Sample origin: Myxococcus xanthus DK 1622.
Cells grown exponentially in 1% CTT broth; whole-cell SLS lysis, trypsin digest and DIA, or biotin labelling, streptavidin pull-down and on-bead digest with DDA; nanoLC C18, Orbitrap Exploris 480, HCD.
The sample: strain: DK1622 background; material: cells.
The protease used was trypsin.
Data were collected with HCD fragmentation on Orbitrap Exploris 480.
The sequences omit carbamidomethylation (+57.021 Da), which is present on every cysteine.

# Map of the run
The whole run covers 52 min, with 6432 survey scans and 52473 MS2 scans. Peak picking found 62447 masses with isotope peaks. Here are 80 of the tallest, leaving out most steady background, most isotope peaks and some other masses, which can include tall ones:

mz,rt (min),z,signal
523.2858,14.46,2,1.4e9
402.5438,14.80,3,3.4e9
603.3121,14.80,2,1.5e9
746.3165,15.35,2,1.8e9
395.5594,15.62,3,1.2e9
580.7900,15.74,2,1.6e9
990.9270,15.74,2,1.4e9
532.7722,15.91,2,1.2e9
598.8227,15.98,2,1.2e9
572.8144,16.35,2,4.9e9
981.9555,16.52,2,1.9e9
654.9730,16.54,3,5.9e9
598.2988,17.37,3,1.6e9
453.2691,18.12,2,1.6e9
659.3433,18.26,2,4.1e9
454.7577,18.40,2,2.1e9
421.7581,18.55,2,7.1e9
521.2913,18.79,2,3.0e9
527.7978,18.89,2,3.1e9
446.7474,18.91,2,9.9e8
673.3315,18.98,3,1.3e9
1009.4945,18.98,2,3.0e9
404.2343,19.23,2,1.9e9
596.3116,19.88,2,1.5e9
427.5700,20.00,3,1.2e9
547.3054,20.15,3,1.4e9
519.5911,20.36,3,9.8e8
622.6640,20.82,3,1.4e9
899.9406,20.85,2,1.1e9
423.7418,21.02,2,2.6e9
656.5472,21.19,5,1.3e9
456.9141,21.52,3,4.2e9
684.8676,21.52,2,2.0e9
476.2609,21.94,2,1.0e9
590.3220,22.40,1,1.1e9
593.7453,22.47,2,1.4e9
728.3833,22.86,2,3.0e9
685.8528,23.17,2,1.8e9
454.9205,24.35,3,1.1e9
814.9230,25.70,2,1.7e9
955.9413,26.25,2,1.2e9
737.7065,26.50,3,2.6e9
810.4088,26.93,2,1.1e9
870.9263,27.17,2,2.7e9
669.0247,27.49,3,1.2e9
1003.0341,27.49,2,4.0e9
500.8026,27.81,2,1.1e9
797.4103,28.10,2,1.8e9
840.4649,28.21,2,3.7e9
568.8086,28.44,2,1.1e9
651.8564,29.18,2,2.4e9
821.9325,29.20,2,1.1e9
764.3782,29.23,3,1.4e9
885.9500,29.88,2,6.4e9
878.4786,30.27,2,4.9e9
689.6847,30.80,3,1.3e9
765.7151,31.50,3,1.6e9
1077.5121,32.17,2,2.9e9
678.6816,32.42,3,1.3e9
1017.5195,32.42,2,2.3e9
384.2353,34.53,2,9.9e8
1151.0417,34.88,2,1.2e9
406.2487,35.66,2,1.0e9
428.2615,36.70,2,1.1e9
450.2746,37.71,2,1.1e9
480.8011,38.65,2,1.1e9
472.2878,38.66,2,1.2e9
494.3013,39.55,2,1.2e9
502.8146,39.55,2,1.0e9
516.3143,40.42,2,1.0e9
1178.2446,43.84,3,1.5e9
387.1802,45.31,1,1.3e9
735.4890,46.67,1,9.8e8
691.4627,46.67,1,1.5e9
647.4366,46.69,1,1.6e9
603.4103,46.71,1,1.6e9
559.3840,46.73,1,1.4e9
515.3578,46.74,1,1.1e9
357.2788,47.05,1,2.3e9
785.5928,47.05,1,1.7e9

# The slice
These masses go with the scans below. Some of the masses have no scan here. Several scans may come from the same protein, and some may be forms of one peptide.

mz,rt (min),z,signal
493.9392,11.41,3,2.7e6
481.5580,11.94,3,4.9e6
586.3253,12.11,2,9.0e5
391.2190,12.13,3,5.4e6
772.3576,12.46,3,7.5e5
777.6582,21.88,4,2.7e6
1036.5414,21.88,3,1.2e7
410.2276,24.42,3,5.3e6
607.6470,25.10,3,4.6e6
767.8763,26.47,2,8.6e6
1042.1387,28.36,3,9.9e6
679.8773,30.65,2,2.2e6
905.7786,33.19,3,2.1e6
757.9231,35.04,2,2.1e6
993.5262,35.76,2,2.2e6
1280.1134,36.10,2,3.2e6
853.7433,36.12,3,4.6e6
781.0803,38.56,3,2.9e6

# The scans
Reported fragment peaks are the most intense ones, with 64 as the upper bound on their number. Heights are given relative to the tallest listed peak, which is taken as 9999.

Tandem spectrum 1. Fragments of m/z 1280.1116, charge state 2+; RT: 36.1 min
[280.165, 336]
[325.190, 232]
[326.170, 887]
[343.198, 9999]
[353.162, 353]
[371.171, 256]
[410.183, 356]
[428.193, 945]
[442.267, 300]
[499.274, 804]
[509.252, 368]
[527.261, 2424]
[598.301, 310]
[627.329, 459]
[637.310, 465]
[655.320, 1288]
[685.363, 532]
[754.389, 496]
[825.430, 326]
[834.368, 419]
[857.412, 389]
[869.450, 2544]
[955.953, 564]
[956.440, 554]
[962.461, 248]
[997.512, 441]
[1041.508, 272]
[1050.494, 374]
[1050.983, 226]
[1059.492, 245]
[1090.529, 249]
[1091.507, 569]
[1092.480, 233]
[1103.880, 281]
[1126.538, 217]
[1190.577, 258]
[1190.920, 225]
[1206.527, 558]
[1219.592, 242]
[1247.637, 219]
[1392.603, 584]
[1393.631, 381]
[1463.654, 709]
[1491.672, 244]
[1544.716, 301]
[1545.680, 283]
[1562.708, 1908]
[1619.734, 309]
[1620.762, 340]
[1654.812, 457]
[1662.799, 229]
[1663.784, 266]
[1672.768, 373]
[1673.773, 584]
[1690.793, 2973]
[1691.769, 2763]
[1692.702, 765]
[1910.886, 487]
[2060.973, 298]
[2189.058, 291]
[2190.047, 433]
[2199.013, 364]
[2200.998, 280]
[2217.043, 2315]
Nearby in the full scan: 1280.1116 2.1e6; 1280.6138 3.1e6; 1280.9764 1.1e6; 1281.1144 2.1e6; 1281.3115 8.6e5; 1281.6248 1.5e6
Labelled peaks: 325.190 is y3-H2O, 326.170 is y3-NH3, 343.198 is y3, 353.162 is internal-PSW-H2O, 371.171 is internal-PSW, 428.193 is internal-PSWG, 442.267 is y4, 527.261 is internal-PSWGV, 685.363 is y6, 754.389 is y7-H2O, 834.368 is b8, 869.450 is y8, 962.461 is b9, 997.512 is y10, 1050.494 is b20-H2O++, 1050.983 is b20-NH3++, 1059.492 is b20++, 1091.507 is b10, 1206.527 is b11, 1392.603 is b12, 1463.654 is b13, 1544.716 is b14-H2O, 1545.680 is b14-NH3, 1562.708 is b14, 1619.734 is b15, 1672.768 is b16-H2O, 1673.773 is b16-NH3, 1690.793 is b16, 2060.973 is b19, 2199.013 is b21-H2O, 2217.043 is b21
Assignment: ISATDTNMKEDWAVGAPSWGVPNL, 0.99
From: Lipoprotein (MXAN_7199, Q1CWB1)

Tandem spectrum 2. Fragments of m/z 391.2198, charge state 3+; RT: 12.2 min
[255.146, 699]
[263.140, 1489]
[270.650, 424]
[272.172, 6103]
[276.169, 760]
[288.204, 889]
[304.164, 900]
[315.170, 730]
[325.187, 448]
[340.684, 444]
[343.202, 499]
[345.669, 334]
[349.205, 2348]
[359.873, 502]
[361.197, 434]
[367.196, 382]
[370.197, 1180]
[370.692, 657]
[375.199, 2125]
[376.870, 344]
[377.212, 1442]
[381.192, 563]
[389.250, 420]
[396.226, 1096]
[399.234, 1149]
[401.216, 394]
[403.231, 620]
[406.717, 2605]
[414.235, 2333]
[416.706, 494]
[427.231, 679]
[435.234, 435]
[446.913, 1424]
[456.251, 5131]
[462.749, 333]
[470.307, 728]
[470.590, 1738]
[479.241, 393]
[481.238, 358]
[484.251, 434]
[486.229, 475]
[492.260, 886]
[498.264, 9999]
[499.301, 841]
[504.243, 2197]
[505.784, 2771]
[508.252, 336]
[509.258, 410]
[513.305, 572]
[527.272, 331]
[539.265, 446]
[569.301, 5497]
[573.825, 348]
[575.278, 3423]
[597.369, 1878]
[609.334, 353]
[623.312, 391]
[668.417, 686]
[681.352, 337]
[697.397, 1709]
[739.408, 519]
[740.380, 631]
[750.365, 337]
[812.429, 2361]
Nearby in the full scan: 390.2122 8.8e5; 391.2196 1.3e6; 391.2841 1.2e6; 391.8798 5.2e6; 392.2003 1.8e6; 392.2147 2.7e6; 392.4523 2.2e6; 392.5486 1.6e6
Labelled peaks: 304.164 is y2, 375.199 is y3, 399.234 is b3, 486.229 is y4-H2O, 504.243 is y4, 575.278 is y5, 597.369 is b5, 668.417 is b6
Assignment: IREVVAEAER, 0.99
From: Replication-associated recombination protein A (MXAN_2846, Q1D8G6)
Looks chimeric with: YVVDKAPEPR, charge 3, m/z 391.88; its peaks: 263.140 is b2, 272.172 is y2, 401.216 is y3, 498.264 is y4, 569.301 is y5, 697.397 is y6, 812.429 is y7

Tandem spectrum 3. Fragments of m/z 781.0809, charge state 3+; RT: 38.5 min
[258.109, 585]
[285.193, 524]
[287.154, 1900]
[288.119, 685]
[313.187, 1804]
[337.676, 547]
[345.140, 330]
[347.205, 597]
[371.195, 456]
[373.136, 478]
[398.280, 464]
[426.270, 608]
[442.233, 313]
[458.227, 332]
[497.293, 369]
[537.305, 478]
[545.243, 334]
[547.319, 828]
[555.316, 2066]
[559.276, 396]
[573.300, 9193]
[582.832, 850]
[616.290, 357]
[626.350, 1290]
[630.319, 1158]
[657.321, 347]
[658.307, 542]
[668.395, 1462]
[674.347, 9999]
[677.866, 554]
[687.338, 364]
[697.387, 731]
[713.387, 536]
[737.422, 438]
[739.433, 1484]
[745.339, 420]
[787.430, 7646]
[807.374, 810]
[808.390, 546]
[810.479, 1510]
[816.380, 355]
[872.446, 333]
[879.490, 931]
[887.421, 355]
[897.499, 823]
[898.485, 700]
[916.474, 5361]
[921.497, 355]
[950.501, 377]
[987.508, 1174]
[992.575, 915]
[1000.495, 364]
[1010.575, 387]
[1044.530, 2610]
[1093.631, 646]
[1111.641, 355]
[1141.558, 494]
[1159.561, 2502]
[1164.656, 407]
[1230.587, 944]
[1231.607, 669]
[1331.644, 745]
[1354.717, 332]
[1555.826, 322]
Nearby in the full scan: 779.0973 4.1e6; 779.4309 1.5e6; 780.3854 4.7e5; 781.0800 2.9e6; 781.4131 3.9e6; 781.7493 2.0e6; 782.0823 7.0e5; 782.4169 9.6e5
Labelled peaks: 258.109 is internal-GAE, 285.193 is a4, 287.154 is y5++, 288.119 is internal-TAD, 313.187 is b4, 337.676 is y6++, 345.140 is internal-TADG, 347.205 is y3, 371.195 is internal-GALE, 373.136 is internal-DGAE, 426.270 is b5, 537.305 is b6-H2O, 555.316 is b6, 573.300 is y5, 657.321 is y6-NH3, 668.395 is b7, 674.347 is y6, 739.433 is b8, 787.430 is y7, 810.479 is b9, 879.490 is b10-H2O, 897.499 is b10, 916.474 is y8, 987.508 is y9, 992.575 is b11-H2O, 1010.575 is b11, 1044.530 is y10, 1093.631 is b12-H2O, 1111.641 is b12, 1141.558 is y11-H2O, 1159.561 is y11, 1164.656 is b13-H2O, 1230.587 is y12, 1331.644 is y13, 1354.717 is b15
Assignment: ALGALELAASLTADGAEITPETAR, 0.99
From: Replication-associated recombination protein A (MXAN_2846, Q1D8G6)

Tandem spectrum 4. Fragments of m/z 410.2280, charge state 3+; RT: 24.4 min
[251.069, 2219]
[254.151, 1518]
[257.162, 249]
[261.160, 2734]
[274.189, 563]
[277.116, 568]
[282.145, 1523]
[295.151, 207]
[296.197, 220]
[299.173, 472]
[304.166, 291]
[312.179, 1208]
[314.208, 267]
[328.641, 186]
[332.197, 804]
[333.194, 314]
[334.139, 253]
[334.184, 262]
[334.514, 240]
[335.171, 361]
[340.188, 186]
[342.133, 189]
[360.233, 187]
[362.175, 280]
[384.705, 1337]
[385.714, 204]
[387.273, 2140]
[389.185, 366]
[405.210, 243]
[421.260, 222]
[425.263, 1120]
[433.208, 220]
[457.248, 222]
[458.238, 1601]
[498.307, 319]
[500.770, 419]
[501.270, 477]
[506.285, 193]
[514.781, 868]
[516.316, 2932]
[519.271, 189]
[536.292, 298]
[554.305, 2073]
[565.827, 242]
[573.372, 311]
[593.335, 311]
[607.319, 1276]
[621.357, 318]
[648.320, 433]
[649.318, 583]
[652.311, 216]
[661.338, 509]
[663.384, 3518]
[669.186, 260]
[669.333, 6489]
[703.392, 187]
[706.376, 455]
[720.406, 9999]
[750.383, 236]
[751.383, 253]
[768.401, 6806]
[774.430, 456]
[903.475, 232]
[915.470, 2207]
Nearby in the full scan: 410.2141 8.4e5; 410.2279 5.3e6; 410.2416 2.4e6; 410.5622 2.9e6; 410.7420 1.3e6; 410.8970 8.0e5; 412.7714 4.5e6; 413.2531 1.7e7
Labelled peaks: 295.151 is y2-NH3, 296.197 is b3-H2O, 312.179 is y2, 314.208 is b3, 335.171 is y5++, 362.175 is internal-FVD, 384.705 is y6++, 425.263 is y3, 458.238 is y7++, 514.781 is y8++, 536.292 is y4-H2O, 554.305 is y4, 652.311 is y5-NH3, 669.333 is y5, 768.401 is y6, 915.470 is y7
Assignment: TVLFVDEIHR, 0.99
From: Replication-associated recombination protein A (MXAN_2846, Q1D8G6)

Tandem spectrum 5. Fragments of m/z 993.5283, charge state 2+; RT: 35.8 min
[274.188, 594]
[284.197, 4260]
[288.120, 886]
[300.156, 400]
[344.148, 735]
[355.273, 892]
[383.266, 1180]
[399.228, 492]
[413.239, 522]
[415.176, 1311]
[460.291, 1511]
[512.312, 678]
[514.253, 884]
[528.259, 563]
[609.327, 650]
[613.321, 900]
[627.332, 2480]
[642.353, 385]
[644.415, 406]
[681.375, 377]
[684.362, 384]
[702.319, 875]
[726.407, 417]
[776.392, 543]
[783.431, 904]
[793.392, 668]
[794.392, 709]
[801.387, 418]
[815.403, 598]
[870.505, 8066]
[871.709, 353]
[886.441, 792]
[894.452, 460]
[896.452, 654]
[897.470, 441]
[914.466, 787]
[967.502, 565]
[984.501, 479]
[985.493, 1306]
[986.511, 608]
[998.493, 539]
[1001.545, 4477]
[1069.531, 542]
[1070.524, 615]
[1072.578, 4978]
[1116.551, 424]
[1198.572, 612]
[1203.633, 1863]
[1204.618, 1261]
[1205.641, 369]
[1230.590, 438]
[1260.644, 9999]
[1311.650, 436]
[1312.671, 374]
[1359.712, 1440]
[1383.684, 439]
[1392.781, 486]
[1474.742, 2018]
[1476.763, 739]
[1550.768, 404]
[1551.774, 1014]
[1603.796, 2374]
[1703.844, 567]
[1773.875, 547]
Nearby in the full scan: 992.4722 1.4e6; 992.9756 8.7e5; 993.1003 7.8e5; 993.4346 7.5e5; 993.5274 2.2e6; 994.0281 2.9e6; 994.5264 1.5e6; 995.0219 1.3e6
Labelled peaks: 274.188 is y2, 284.197 is b3, 300.156 is internal-AVE, 344.148 is internal-VED, 355.273 is a4, 383.266 is b4, 413.239 is internal-IAVE, 460.291 is y4, 512.312 is b5, 609.327 is b6-H2O, 627.332 is b6, 644.415 is y6, 726.407 is b7, 783.431 is b8, 793.392 is y15-H2O++, 870.505 is y8, 896.452 is b9-H2O, 914.466 is b9, 967.502 is b10-H2O, 984.501 is p-H2O++, 985.493 is b10, 1001.545 is y9, 1072.578 is y10, 1116.551 is b11, 1203.633 is y11, 1260.644 is y12, 1359.712 is y13, 1474.742 is y14, 1603.796 is y15, 1773.875 is y17
Assignment: VIAVEDVGMAMPEAISVVR, 0.99
From: Replication-associated recombination protein A (MXAN_2846, Q1D8G6)

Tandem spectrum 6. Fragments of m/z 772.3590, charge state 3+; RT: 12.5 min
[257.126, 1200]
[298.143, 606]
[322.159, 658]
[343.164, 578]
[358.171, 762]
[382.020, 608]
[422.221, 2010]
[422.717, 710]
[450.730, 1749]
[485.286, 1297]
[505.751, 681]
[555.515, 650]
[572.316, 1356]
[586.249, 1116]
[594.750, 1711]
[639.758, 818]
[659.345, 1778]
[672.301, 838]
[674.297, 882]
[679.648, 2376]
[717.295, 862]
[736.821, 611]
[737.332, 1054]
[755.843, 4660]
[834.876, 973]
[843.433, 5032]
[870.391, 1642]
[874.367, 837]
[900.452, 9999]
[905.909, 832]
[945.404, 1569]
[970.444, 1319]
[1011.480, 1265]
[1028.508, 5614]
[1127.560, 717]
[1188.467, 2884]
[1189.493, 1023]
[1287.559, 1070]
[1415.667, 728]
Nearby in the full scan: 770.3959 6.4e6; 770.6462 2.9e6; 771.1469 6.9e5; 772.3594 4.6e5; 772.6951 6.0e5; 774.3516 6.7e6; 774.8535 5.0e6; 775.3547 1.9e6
Labelled peaks: 257.126 is b4, 343.164 is internal-QDV, 358.171 is b5, 422.221 is y9++, 450.730 is y10++, 485.286 is y5, 505.751 is y11-H2O++, 572.316 is y6, 586.249 is b9, 659.345 is y7, 843.433 is y9, 874.367 is b13, 900.452 is y10, 945.404 is b14, 970.444 is y23-H2O++, 1011.480 is y11-NH3, 1028.508 is y11, 1287.559 is b17
Assignment: AGGATGGGGSSGGAQDVQGPSSSGPGVR, 0.90
From: LysM domain protein (MXAN_0418, Q1DF84)

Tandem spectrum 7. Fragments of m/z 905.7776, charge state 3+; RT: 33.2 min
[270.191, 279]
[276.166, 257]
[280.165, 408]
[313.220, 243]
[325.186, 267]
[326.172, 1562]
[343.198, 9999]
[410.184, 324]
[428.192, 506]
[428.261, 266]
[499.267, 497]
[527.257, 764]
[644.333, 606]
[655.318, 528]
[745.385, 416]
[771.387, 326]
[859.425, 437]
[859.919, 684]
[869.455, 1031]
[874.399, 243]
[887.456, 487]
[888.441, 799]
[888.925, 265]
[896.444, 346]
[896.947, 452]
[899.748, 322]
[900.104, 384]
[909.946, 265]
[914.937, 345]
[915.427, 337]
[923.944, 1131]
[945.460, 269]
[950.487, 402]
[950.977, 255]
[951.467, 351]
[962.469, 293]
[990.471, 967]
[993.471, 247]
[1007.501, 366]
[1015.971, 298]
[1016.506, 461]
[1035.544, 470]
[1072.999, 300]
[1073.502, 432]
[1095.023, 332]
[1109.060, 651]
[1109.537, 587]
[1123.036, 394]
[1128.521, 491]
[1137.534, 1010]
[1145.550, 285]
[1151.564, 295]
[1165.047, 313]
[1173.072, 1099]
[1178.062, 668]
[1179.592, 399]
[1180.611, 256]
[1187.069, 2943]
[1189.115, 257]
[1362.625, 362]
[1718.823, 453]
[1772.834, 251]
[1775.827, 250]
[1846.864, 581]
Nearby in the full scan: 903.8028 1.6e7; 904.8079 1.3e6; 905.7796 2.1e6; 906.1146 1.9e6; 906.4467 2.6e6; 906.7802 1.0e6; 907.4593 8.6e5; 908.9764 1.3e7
Against scan 1, this peptide measures about 156.10 Da heavier. The peaks in common include that scan's y3 and y8. Shifted by that mass: that scan's b8 to 990.471 (b9 here), b11 to 1362.625 (b12 here), b14 to 1718.823 (b15 here), b15 to 1775.827 (b16 here), b16 to 1846.864 (b17 here).
Labelled peaks: 270.191 is b2, 325.186 is y3-H2O, 326.172 is y3-NH3, 343.198 is y3, 428.192 is internal-PSWG, 428.261 is b4, 527.257 is internal-PSWGV, 644.333 is b6, 745.385 is b7, 859.425 is b8, 859.919 is b15++, 869.455 is y8, 900.104 is p-NH3+++, 914.937 is b17-H2O++, 915.427 is b17-NH3++, 923.944 is b17++, 962.469 is a9, 990.471 is b9, 1015.971 is b19++, 1128.521 is b21-H2O++, 1137.534 is b21++, 1178.062 is b22-H2O++, 1187.069 is b22++, 1362.625 is b12, 1718.823 is b15, 1775.827 is b16, 1846.864 is b17
Assignment: RISATDTNMKEDWAVGAPSWGVPNL, 0.99
From: Lipoprotein (MXAN_7199, Q1CWB1)

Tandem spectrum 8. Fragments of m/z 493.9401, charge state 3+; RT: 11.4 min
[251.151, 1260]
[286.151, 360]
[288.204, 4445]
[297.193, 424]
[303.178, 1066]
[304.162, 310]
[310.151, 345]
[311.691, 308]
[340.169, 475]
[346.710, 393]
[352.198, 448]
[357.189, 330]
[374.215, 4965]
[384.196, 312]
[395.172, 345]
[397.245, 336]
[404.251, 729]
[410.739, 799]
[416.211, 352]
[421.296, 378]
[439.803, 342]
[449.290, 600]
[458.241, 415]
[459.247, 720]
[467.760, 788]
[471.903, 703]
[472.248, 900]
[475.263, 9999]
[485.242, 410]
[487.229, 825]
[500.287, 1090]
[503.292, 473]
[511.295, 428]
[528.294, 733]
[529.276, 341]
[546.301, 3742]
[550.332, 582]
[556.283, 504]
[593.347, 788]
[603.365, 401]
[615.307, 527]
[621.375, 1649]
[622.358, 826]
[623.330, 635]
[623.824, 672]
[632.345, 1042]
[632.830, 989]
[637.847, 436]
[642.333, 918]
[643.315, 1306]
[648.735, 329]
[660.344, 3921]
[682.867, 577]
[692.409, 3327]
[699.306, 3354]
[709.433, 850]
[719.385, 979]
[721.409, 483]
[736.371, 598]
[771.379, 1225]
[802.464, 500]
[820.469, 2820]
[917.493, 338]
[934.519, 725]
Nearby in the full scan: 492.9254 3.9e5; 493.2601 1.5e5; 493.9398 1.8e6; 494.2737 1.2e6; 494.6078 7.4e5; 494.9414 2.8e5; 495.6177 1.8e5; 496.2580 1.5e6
Labelled peaks: 251.151 is internal-LH, 286.151 is y2-NH3, 303.178 is y2, 310.151 is internal-HTA, 346.710 is b7++, 352.198 is internal-LHT, 357.189 is y3-NH3, 374.215 is y3, 410.739 is b8++, 421.296 is a4, 449.290 is b4, 458.241 is y4-NH3, 459.247 is b9-NH3++, 467.760 is b9++, 475.263 is y4, 528.294 is y5-H2O, 529.276 is y5-NH3, 546.301 is y5, 550.332 is b5, 603.365 is b6-H2O, 621.375 is b6, 632.830 is y12-NH3++, 642.333 is y6-H2O, 643.315 is y6-NH3, 660.344 is y6, 692.409 is b7, 771.379 is y7-NH3, 802.464 is b8-H2O, 820.469 is b8, 917.493 is b9-NH3, 934.519 is b9
Assignment: VVLHTAAQNATAQR, 0.99
From: Acetyltransferase, GNAT family (MXAN_2367, Q1D9T6)

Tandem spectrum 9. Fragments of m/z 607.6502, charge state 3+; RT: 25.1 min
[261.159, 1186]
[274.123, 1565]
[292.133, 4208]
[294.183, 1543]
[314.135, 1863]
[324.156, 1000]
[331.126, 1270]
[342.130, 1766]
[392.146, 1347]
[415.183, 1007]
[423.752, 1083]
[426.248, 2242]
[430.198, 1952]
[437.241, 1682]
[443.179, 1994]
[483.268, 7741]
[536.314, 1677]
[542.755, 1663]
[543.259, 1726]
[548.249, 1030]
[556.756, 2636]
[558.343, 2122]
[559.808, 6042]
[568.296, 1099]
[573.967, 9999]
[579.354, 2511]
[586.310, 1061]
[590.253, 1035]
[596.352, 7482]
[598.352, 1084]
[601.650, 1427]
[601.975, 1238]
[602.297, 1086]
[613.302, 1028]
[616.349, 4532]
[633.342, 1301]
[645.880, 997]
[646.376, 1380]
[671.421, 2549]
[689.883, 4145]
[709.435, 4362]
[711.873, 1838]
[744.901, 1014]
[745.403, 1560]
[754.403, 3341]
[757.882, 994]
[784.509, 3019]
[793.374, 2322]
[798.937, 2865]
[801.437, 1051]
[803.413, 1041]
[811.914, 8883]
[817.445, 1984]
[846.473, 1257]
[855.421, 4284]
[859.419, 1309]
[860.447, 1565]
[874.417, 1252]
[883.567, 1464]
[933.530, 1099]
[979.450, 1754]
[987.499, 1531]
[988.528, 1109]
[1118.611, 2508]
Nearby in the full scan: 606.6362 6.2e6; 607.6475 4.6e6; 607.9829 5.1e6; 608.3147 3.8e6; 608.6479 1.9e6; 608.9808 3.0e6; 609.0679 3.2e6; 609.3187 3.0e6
Labelled peaks: 261.159 is internal-FI, 314.135 is b3, 342.130 is internal-PDE, 392.146 is internal-DEF, 415.183 is a4, 423.752 is y8++, 426.248 is y4, 443.179 is b4, 483.268 is y5, 548.249 is b10-NH3++, 556.756 is b10++, 559.808 is y11++, 573.967 is y16+++, 590.253 is b5, 596.352 is y6, 601.650 is p-H2O+++, 601.975 is p-NH3+++, 613.302 is b11++, 616.349 is y12++, 689.883 is y13++, 709.435 is y7, 745.403 is y14-H2O++, 754.403 is y14++, 803.413 is y15-NH3++, 811.914 is y15++, 860.447 is y16++, 933.530 is y9, 1118.611 is y11
Assignment: TPDEFIGQSHLLGPGRP, 0.99
From: Replication-associated recombination protein A (MXAN_2846, Q1D8G6)

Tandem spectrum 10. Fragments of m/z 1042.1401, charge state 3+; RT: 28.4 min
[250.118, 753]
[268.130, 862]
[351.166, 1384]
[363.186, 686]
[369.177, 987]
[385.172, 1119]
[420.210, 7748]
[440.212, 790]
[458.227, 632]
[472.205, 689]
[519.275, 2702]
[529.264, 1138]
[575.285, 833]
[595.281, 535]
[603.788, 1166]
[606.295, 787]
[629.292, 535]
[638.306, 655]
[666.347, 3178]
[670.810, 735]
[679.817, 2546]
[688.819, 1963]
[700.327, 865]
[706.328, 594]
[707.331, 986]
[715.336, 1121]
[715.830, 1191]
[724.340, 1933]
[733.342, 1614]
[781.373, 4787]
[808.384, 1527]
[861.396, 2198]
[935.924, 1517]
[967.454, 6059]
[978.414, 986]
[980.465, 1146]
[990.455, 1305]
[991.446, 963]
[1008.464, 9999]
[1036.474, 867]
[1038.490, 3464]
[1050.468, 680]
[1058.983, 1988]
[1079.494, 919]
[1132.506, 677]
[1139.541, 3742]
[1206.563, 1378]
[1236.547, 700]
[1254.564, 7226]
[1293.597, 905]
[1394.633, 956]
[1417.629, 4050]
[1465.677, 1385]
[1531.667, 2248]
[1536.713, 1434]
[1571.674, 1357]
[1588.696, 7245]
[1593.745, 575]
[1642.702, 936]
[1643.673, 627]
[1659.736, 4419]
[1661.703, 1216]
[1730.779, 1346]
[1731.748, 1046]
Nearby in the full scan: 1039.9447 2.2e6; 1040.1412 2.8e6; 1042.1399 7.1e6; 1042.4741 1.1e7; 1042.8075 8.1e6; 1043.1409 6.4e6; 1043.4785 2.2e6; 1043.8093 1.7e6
Labelled peaks: 363.186 is y3, 385.172 is b4-H2O, 420.210 is y4, 458.227 is internal-PTSTA, 472.205 is b5-H2O, 519.275 is y5, 529.264 is internal-PTSTAA, 595.281 is b11-NH3++, 603.788 is b11++, 638.306 is b12-H2O++, 666.347 is y6, 688.819 is b13-H2O++, 715.336 is b7-H2O, 724.340 is b14-H2O++, 733.342 is b7, 781.373 is y7, 861.396 is b8, 935.924 is b18++, 967.454 is y8, 980.465 is a9, 990.455 is b9-H2O, 991.446 is b9-NH3, 1008.464 is b9, 1036.474 is p-NH3+++, 1038.490 is y9, 1050.468 is y20-NH3++, 1058.983 is y20++, 1079.494 is b21++, 1132.506 is y21++, 1139.541 is y10, 1206.563 is b11, 1236.547 is y11-H2O, 1254.564 is y11, 1293.597 is b12, 1394.633 is b13, 1417.629 is y12, 1465.677 is b14, 1531.667 is y13, 1536.713 is b15, 1571.674 is y14-NH3, 1588.696 is y14, 1593.745 is b16, 1642.702 is y15-NH3, 1659.736 is y15, 1730.779 is y16
Assignment: AETTSKDQFPTSTAAGNYDTAWDFVGESK, 0.99
From: Lipoprotein (MXAN_7199, Q1CWB1)

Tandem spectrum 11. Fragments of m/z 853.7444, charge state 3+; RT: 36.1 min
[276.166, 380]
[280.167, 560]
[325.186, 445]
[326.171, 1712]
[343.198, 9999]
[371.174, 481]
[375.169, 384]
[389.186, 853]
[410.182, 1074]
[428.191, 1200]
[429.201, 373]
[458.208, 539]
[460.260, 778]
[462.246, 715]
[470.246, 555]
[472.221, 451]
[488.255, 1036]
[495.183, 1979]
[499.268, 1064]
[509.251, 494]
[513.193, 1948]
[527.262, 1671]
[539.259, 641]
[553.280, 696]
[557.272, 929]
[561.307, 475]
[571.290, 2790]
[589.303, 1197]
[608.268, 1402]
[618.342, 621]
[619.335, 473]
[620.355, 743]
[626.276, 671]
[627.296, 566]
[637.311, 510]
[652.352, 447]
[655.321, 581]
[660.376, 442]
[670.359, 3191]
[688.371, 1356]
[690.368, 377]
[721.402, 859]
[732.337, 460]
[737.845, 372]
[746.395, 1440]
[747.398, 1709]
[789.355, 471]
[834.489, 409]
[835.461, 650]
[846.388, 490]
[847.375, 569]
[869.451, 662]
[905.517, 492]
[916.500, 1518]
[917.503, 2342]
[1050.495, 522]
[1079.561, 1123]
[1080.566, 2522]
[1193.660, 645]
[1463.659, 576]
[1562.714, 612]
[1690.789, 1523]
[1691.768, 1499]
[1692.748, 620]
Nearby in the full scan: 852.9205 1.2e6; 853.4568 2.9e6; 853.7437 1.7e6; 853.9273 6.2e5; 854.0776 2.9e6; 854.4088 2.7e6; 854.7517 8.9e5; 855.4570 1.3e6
Same neutral mass as scan 1, in a different charge state and at about the same time. The peaks in common include that scan's b13, b14, b16, y3 and y8.
Labelled peaks: 325.186 is y3-H2O, 326.171 is y3-NH3, 343.198 is y3, 371.174 is internal-PSW, 389.186 is internal-MKE, 428.191 is internal-PSWG, 472.221 is internal-DWAV, 527.262 is internal-PSWGV, 732.337 is b13++, 869.451 is y8, 1050.495 is b20-H2O++, 1079.561 is y11-NH3, 1463.659 is b13, 1562.714 is b14, 1690.789 is b16
Assignment: ISATDTNMKEDWAVGAPSWGVPNL, 0.60
From: Lipoprotein (MXAN_7199, Q1CWB1), if the peptide is right

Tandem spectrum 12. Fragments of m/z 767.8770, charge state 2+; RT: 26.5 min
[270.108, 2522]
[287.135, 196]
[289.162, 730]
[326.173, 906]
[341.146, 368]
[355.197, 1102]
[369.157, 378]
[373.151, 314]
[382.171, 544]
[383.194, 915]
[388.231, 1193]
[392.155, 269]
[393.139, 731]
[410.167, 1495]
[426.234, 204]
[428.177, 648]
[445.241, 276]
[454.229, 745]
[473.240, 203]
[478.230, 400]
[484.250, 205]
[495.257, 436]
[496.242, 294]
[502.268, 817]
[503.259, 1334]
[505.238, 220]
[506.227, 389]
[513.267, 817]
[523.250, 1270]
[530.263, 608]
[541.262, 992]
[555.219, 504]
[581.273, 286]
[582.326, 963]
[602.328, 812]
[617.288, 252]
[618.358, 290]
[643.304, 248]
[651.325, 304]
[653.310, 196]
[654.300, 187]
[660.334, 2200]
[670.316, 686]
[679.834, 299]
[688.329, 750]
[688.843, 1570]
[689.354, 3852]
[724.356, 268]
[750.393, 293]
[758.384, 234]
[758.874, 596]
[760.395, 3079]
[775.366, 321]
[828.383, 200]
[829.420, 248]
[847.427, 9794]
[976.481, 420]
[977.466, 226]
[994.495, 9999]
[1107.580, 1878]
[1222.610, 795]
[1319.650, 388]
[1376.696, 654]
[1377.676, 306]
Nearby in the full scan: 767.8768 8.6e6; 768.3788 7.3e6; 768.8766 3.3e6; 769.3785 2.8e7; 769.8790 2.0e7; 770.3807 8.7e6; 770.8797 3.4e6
Labelled peaks: 270.108 is internal-GPD, 289.162 is y2, 326.173 is internal-PDL, 341.146 is internal-AGPD, 383.194 is internal-GPDL, 388.231 is y3, 410.167 is b5-H2O, 428.177 is b5, 473.240 is internal-PDLF, 503.259 is y4, 513.267 is a6, 523.250 is b6-H2O, 541.262 is b6, 602.328 is y5, 651.325 is y12-H2O++, 660.334 is y12++, 670.316 is b7-H2O, 679.834 is y13-H2O++, 688.329 is b7, 688.843 is y13++, 689.354 is y6, 724.356 is y14++, 758.874 is p-H2O++, 760.395 is y7, 775.366 is b8, 828.383 is b9-H2O, 829.420 is y8-H2O, 847.427 is y8, 976.481 is y9-H2O, 977.466 is y9-NH3, 994.495 is y9, 1107.580 is y10, 1222.610 is y11, 1319.650 is y12, 1376.696 is y13
Assignment: SAGPDLFSASVDVNR, 0.99
From: Replication-associated recombination protein A (MXAN_2846, Q1D8G6)

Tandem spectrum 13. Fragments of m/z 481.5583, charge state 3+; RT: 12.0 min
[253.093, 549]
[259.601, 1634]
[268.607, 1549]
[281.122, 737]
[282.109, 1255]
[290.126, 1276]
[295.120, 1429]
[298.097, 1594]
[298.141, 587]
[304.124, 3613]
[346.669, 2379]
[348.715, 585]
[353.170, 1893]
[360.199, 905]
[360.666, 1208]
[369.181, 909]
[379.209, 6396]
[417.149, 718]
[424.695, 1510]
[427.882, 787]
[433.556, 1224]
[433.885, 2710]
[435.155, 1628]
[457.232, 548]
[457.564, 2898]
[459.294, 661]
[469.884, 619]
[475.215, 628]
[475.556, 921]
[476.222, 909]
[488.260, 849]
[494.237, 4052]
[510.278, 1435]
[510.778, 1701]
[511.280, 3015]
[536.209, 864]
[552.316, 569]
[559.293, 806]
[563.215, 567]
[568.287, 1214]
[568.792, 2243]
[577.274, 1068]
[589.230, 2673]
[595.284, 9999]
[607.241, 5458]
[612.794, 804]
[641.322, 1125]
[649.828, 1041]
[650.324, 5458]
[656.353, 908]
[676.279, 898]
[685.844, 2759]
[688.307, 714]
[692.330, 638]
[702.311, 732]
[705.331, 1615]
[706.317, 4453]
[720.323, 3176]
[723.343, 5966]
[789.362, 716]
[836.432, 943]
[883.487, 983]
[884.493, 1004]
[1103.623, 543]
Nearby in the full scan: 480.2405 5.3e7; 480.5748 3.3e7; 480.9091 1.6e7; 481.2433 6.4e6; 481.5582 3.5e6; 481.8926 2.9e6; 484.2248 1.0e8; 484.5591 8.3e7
Labelled peaks: 298.141 is y5++, 379.209 is y3, 475.556 is p-H2O+++, 577.274 is y5-H2O, 595.284 is y5
Assignment: FM[Oxidation]LPEDVESGFR, 0.60
From: Acetyltransferase, GNAT family (MXAN_2367, Q1D9T6), if the peptide is right

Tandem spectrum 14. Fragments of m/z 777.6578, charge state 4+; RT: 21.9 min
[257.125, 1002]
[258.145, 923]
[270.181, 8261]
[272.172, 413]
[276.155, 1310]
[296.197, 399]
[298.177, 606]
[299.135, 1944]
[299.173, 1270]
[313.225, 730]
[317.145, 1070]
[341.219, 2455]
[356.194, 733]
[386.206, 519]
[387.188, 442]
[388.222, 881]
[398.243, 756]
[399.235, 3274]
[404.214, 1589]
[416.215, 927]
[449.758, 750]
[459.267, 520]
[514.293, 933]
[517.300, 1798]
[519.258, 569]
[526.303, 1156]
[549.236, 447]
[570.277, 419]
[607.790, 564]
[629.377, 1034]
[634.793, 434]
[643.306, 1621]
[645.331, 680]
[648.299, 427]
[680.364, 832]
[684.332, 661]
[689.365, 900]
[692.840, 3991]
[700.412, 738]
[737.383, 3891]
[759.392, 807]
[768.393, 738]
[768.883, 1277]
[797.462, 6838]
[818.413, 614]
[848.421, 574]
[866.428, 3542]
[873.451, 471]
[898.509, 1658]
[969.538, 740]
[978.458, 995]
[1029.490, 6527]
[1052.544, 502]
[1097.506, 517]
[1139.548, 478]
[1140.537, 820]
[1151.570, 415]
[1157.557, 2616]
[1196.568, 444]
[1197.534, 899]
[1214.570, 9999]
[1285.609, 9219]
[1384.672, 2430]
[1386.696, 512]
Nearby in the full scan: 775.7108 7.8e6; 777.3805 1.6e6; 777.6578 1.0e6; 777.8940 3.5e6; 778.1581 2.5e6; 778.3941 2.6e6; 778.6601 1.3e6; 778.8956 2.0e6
Labelled peaks: 299.135 is b4-H2O, 317.145 is b4, 399.235 is y8++, 416.215 is b5, 449.758 is y9++, 459.267 is y4, 629.377 is y6, 700.412 is y7, 797.462 is y8, 898.509 is y9, 969.538 is y10
Assignment: SASAVTGTTVISQGHPVQTQSTATPAGLAVNR, 0.90
From: Lipoprotein (MXAN_7199, Q1CWB1)
Looks chimeric with: AVVAGQYEGYLQEK, charge 2, m/z 777.89; its peaks: 270.181 is b3, 276.155 is y2, 341.219 is b4, 398.243 is b5, 404.214 is y3, 517.300 is y4, 680.364 is y5, 689.365 is b7, 737.383 is y6, 866.428 is y7, 1029.490 is y8, 1151.570 is b11, 1214.570 is y10, 1285.609 is y11, 1384.672 is y12

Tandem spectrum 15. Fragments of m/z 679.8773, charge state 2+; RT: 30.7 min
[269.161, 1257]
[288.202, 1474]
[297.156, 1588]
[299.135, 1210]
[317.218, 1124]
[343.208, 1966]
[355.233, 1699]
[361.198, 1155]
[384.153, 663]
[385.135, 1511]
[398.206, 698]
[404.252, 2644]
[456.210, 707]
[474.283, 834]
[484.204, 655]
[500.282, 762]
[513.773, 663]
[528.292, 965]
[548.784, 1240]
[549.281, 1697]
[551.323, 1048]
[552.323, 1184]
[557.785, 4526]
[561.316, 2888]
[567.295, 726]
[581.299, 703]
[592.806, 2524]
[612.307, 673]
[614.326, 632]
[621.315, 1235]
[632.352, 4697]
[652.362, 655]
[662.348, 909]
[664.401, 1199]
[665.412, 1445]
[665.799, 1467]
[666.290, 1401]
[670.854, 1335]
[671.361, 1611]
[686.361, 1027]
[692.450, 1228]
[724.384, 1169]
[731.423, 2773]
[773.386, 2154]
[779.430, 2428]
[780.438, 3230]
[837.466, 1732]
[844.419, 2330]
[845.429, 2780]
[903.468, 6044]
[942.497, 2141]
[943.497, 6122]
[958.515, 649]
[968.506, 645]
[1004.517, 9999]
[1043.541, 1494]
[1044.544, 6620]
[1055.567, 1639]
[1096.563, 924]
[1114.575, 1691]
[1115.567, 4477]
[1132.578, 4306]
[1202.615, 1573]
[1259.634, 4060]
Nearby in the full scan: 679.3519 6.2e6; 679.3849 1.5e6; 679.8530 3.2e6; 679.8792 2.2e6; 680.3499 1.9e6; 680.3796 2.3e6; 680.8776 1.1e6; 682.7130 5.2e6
Labelled peaks: 355.233 is b3, 361.198 is y2, 474.283 is y3, 557.785 is y10-H2O++, 561.316 is y4, 614.326 is y11-H2O++, 632.352 is y5, 671.361 is p-NH3++, 731.423 is y6, 903.468 is y8, 1004.517 is y9, 1114.575 is y10-H2O, 1132.578 is y10
Assignment: LLQTGDVASLWR, 0.99
From: Replication-associated recombination protein A (MXAN_2846, Q1D8G6)
Looks chimeric with: VGSATYDLFSLGK, charge 2, m/z 679.35; its peaks: 317.218 is y3, 404.252 is y4, 551.323 is y5, 664.401 is y6, 779.430 is y7, 942.497 is y8, 1043.541 is y9

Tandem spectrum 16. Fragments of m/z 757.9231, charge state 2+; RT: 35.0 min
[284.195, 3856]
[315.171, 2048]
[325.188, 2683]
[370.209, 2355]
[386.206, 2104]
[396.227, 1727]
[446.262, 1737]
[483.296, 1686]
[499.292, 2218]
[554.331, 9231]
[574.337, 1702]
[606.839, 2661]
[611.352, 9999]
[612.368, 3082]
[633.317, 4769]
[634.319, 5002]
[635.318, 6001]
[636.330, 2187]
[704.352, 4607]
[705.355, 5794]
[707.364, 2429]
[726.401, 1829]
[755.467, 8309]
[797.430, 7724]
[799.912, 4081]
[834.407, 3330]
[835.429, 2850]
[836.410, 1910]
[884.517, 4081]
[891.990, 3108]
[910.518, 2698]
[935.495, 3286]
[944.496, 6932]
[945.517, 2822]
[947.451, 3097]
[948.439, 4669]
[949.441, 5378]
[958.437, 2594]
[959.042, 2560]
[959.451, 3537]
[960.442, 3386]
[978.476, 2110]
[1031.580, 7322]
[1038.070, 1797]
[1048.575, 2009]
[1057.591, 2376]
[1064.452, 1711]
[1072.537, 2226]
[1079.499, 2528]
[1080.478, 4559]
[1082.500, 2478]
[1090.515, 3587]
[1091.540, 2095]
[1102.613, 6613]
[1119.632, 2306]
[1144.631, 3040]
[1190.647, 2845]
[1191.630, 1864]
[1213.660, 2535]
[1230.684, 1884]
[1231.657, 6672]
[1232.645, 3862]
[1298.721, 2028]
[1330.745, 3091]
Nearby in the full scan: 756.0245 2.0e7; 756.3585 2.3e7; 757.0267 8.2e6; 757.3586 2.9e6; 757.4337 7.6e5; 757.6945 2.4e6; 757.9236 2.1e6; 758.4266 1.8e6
Labelled peaks: 284.195 is b3, 554.331 is y6, 611.352 is y7, 797.430 is y8, 944.496 is y9, 1057.591 is y10, 1144.631 is y11, 1213.660 is y12-H2O, 1231.657 is y12
Assignment: AIVSSLFWGPPGVGK, 0.99
From: Replication-associated recombination protein A (MXAN_2846, Q1D8G6)
Looks chimeric with: LGIQAFEPVLIEGK, charge 2, m/z 757.43; its peaks: 446.262 is y4, 483.296 is b5, 755.467 is y7, 1031.580 is y9, 1102.613 is y10

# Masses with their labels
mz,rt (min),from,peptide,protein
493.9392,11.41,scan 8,VVLHTAAQNATAQR,"Acetyltransferase, GNAT family (Q1D9T6)"
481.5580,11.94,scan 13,FM[Oxidation]LPEDVESGFR (uncertain),"Acetyltransferase, GNAT family (Q1D9T6), if the peptide is right"
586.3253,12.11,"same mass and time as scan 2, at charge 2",IREVVAEAER,Replication-associated recombination protein A (Q1D8G6)
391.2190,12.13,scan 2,IREVVAEAER,Replication-associated recombination protein A (Q1D8G6)
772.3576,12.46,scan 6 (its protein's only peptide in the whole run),AGGATGGGGSSGGAQDVQGPSSSGPGVR,LysM domain protein (Q1DF84) (rests on one peptide)
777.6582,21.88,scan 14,SASAVTGTTVISQGHPVQTQSTATPAGLAVNR,Lipoprotein (Q1CWB1)
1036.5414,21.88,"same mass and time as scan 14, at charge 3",SASAVTGTTVISQGHPVQTQSTATPAGLAVNR,Lipoprotein (Q1CWB1)
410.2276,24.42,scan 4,TVLFVDEIHR,Replication-associated recombination protein A (Q1D8G6)
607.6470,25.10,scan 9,TPDEFIGQSHLLGPGRP,Replication-associated recombination protein A (Q1D8G6)
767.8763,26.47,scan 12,SAGPDLFSASVDVNR,Replication-associated recombination protein A (Q1D8G6)
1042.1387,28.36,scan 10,AETTSKDQFPTSTAAGNYDTAWDFVGESK,Lipoprotein (Q1CWB1)
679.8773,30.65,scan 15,LLQTGDVASLWR,Replication-associated recombination protein A (Q1D8G6)
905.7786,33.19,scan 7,RISATDTNMKEDWAVGAPSWGVPNL,Lipoprotein (Q1CWB1)
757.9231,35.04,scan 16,AIVSSLFWGPPGVGK,Replication-associated recombination protein A (Q1D8G6)
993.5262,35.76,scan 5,VIAVEDVGMAMPEAISVVR,Replication-associated recombination protein A (Q1D8G6)
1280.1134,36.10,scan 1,ISATDTNMKEDWAVGAPSWGVPNL,Lipoprotein (Q1CWB1)
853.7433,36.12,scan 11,ISATDTNMKEDWAVGAPSWGVPNL (uncertain),"Lipoprotein (Q1CWB1), if the peptide is right"
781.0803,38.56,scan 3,ALGALELAASLTADGAEITPETAR,Replication-associated recombination protein A (Q1D8G6)

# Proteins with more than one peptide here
- Scans 1, 7, 10 and 14: 4 peptides of Lipoprotein (MXAN_7199, Q1CWB1). These scans cover residues 203-234, 505-533 and 625-649 of its 649 residues. Scan 11 may belong here too.
- Scans 2, 3, 4, 5, 9, 12, 15 and 16: 8 peptides of Replication-associated recombination protein A (MXAN_2846, Q1D8G6). These scans cover residues 2-16, 28-44, 53-67, 95-104, 113-122, 216-239, 282-293 and 297-315 of its 444 residues.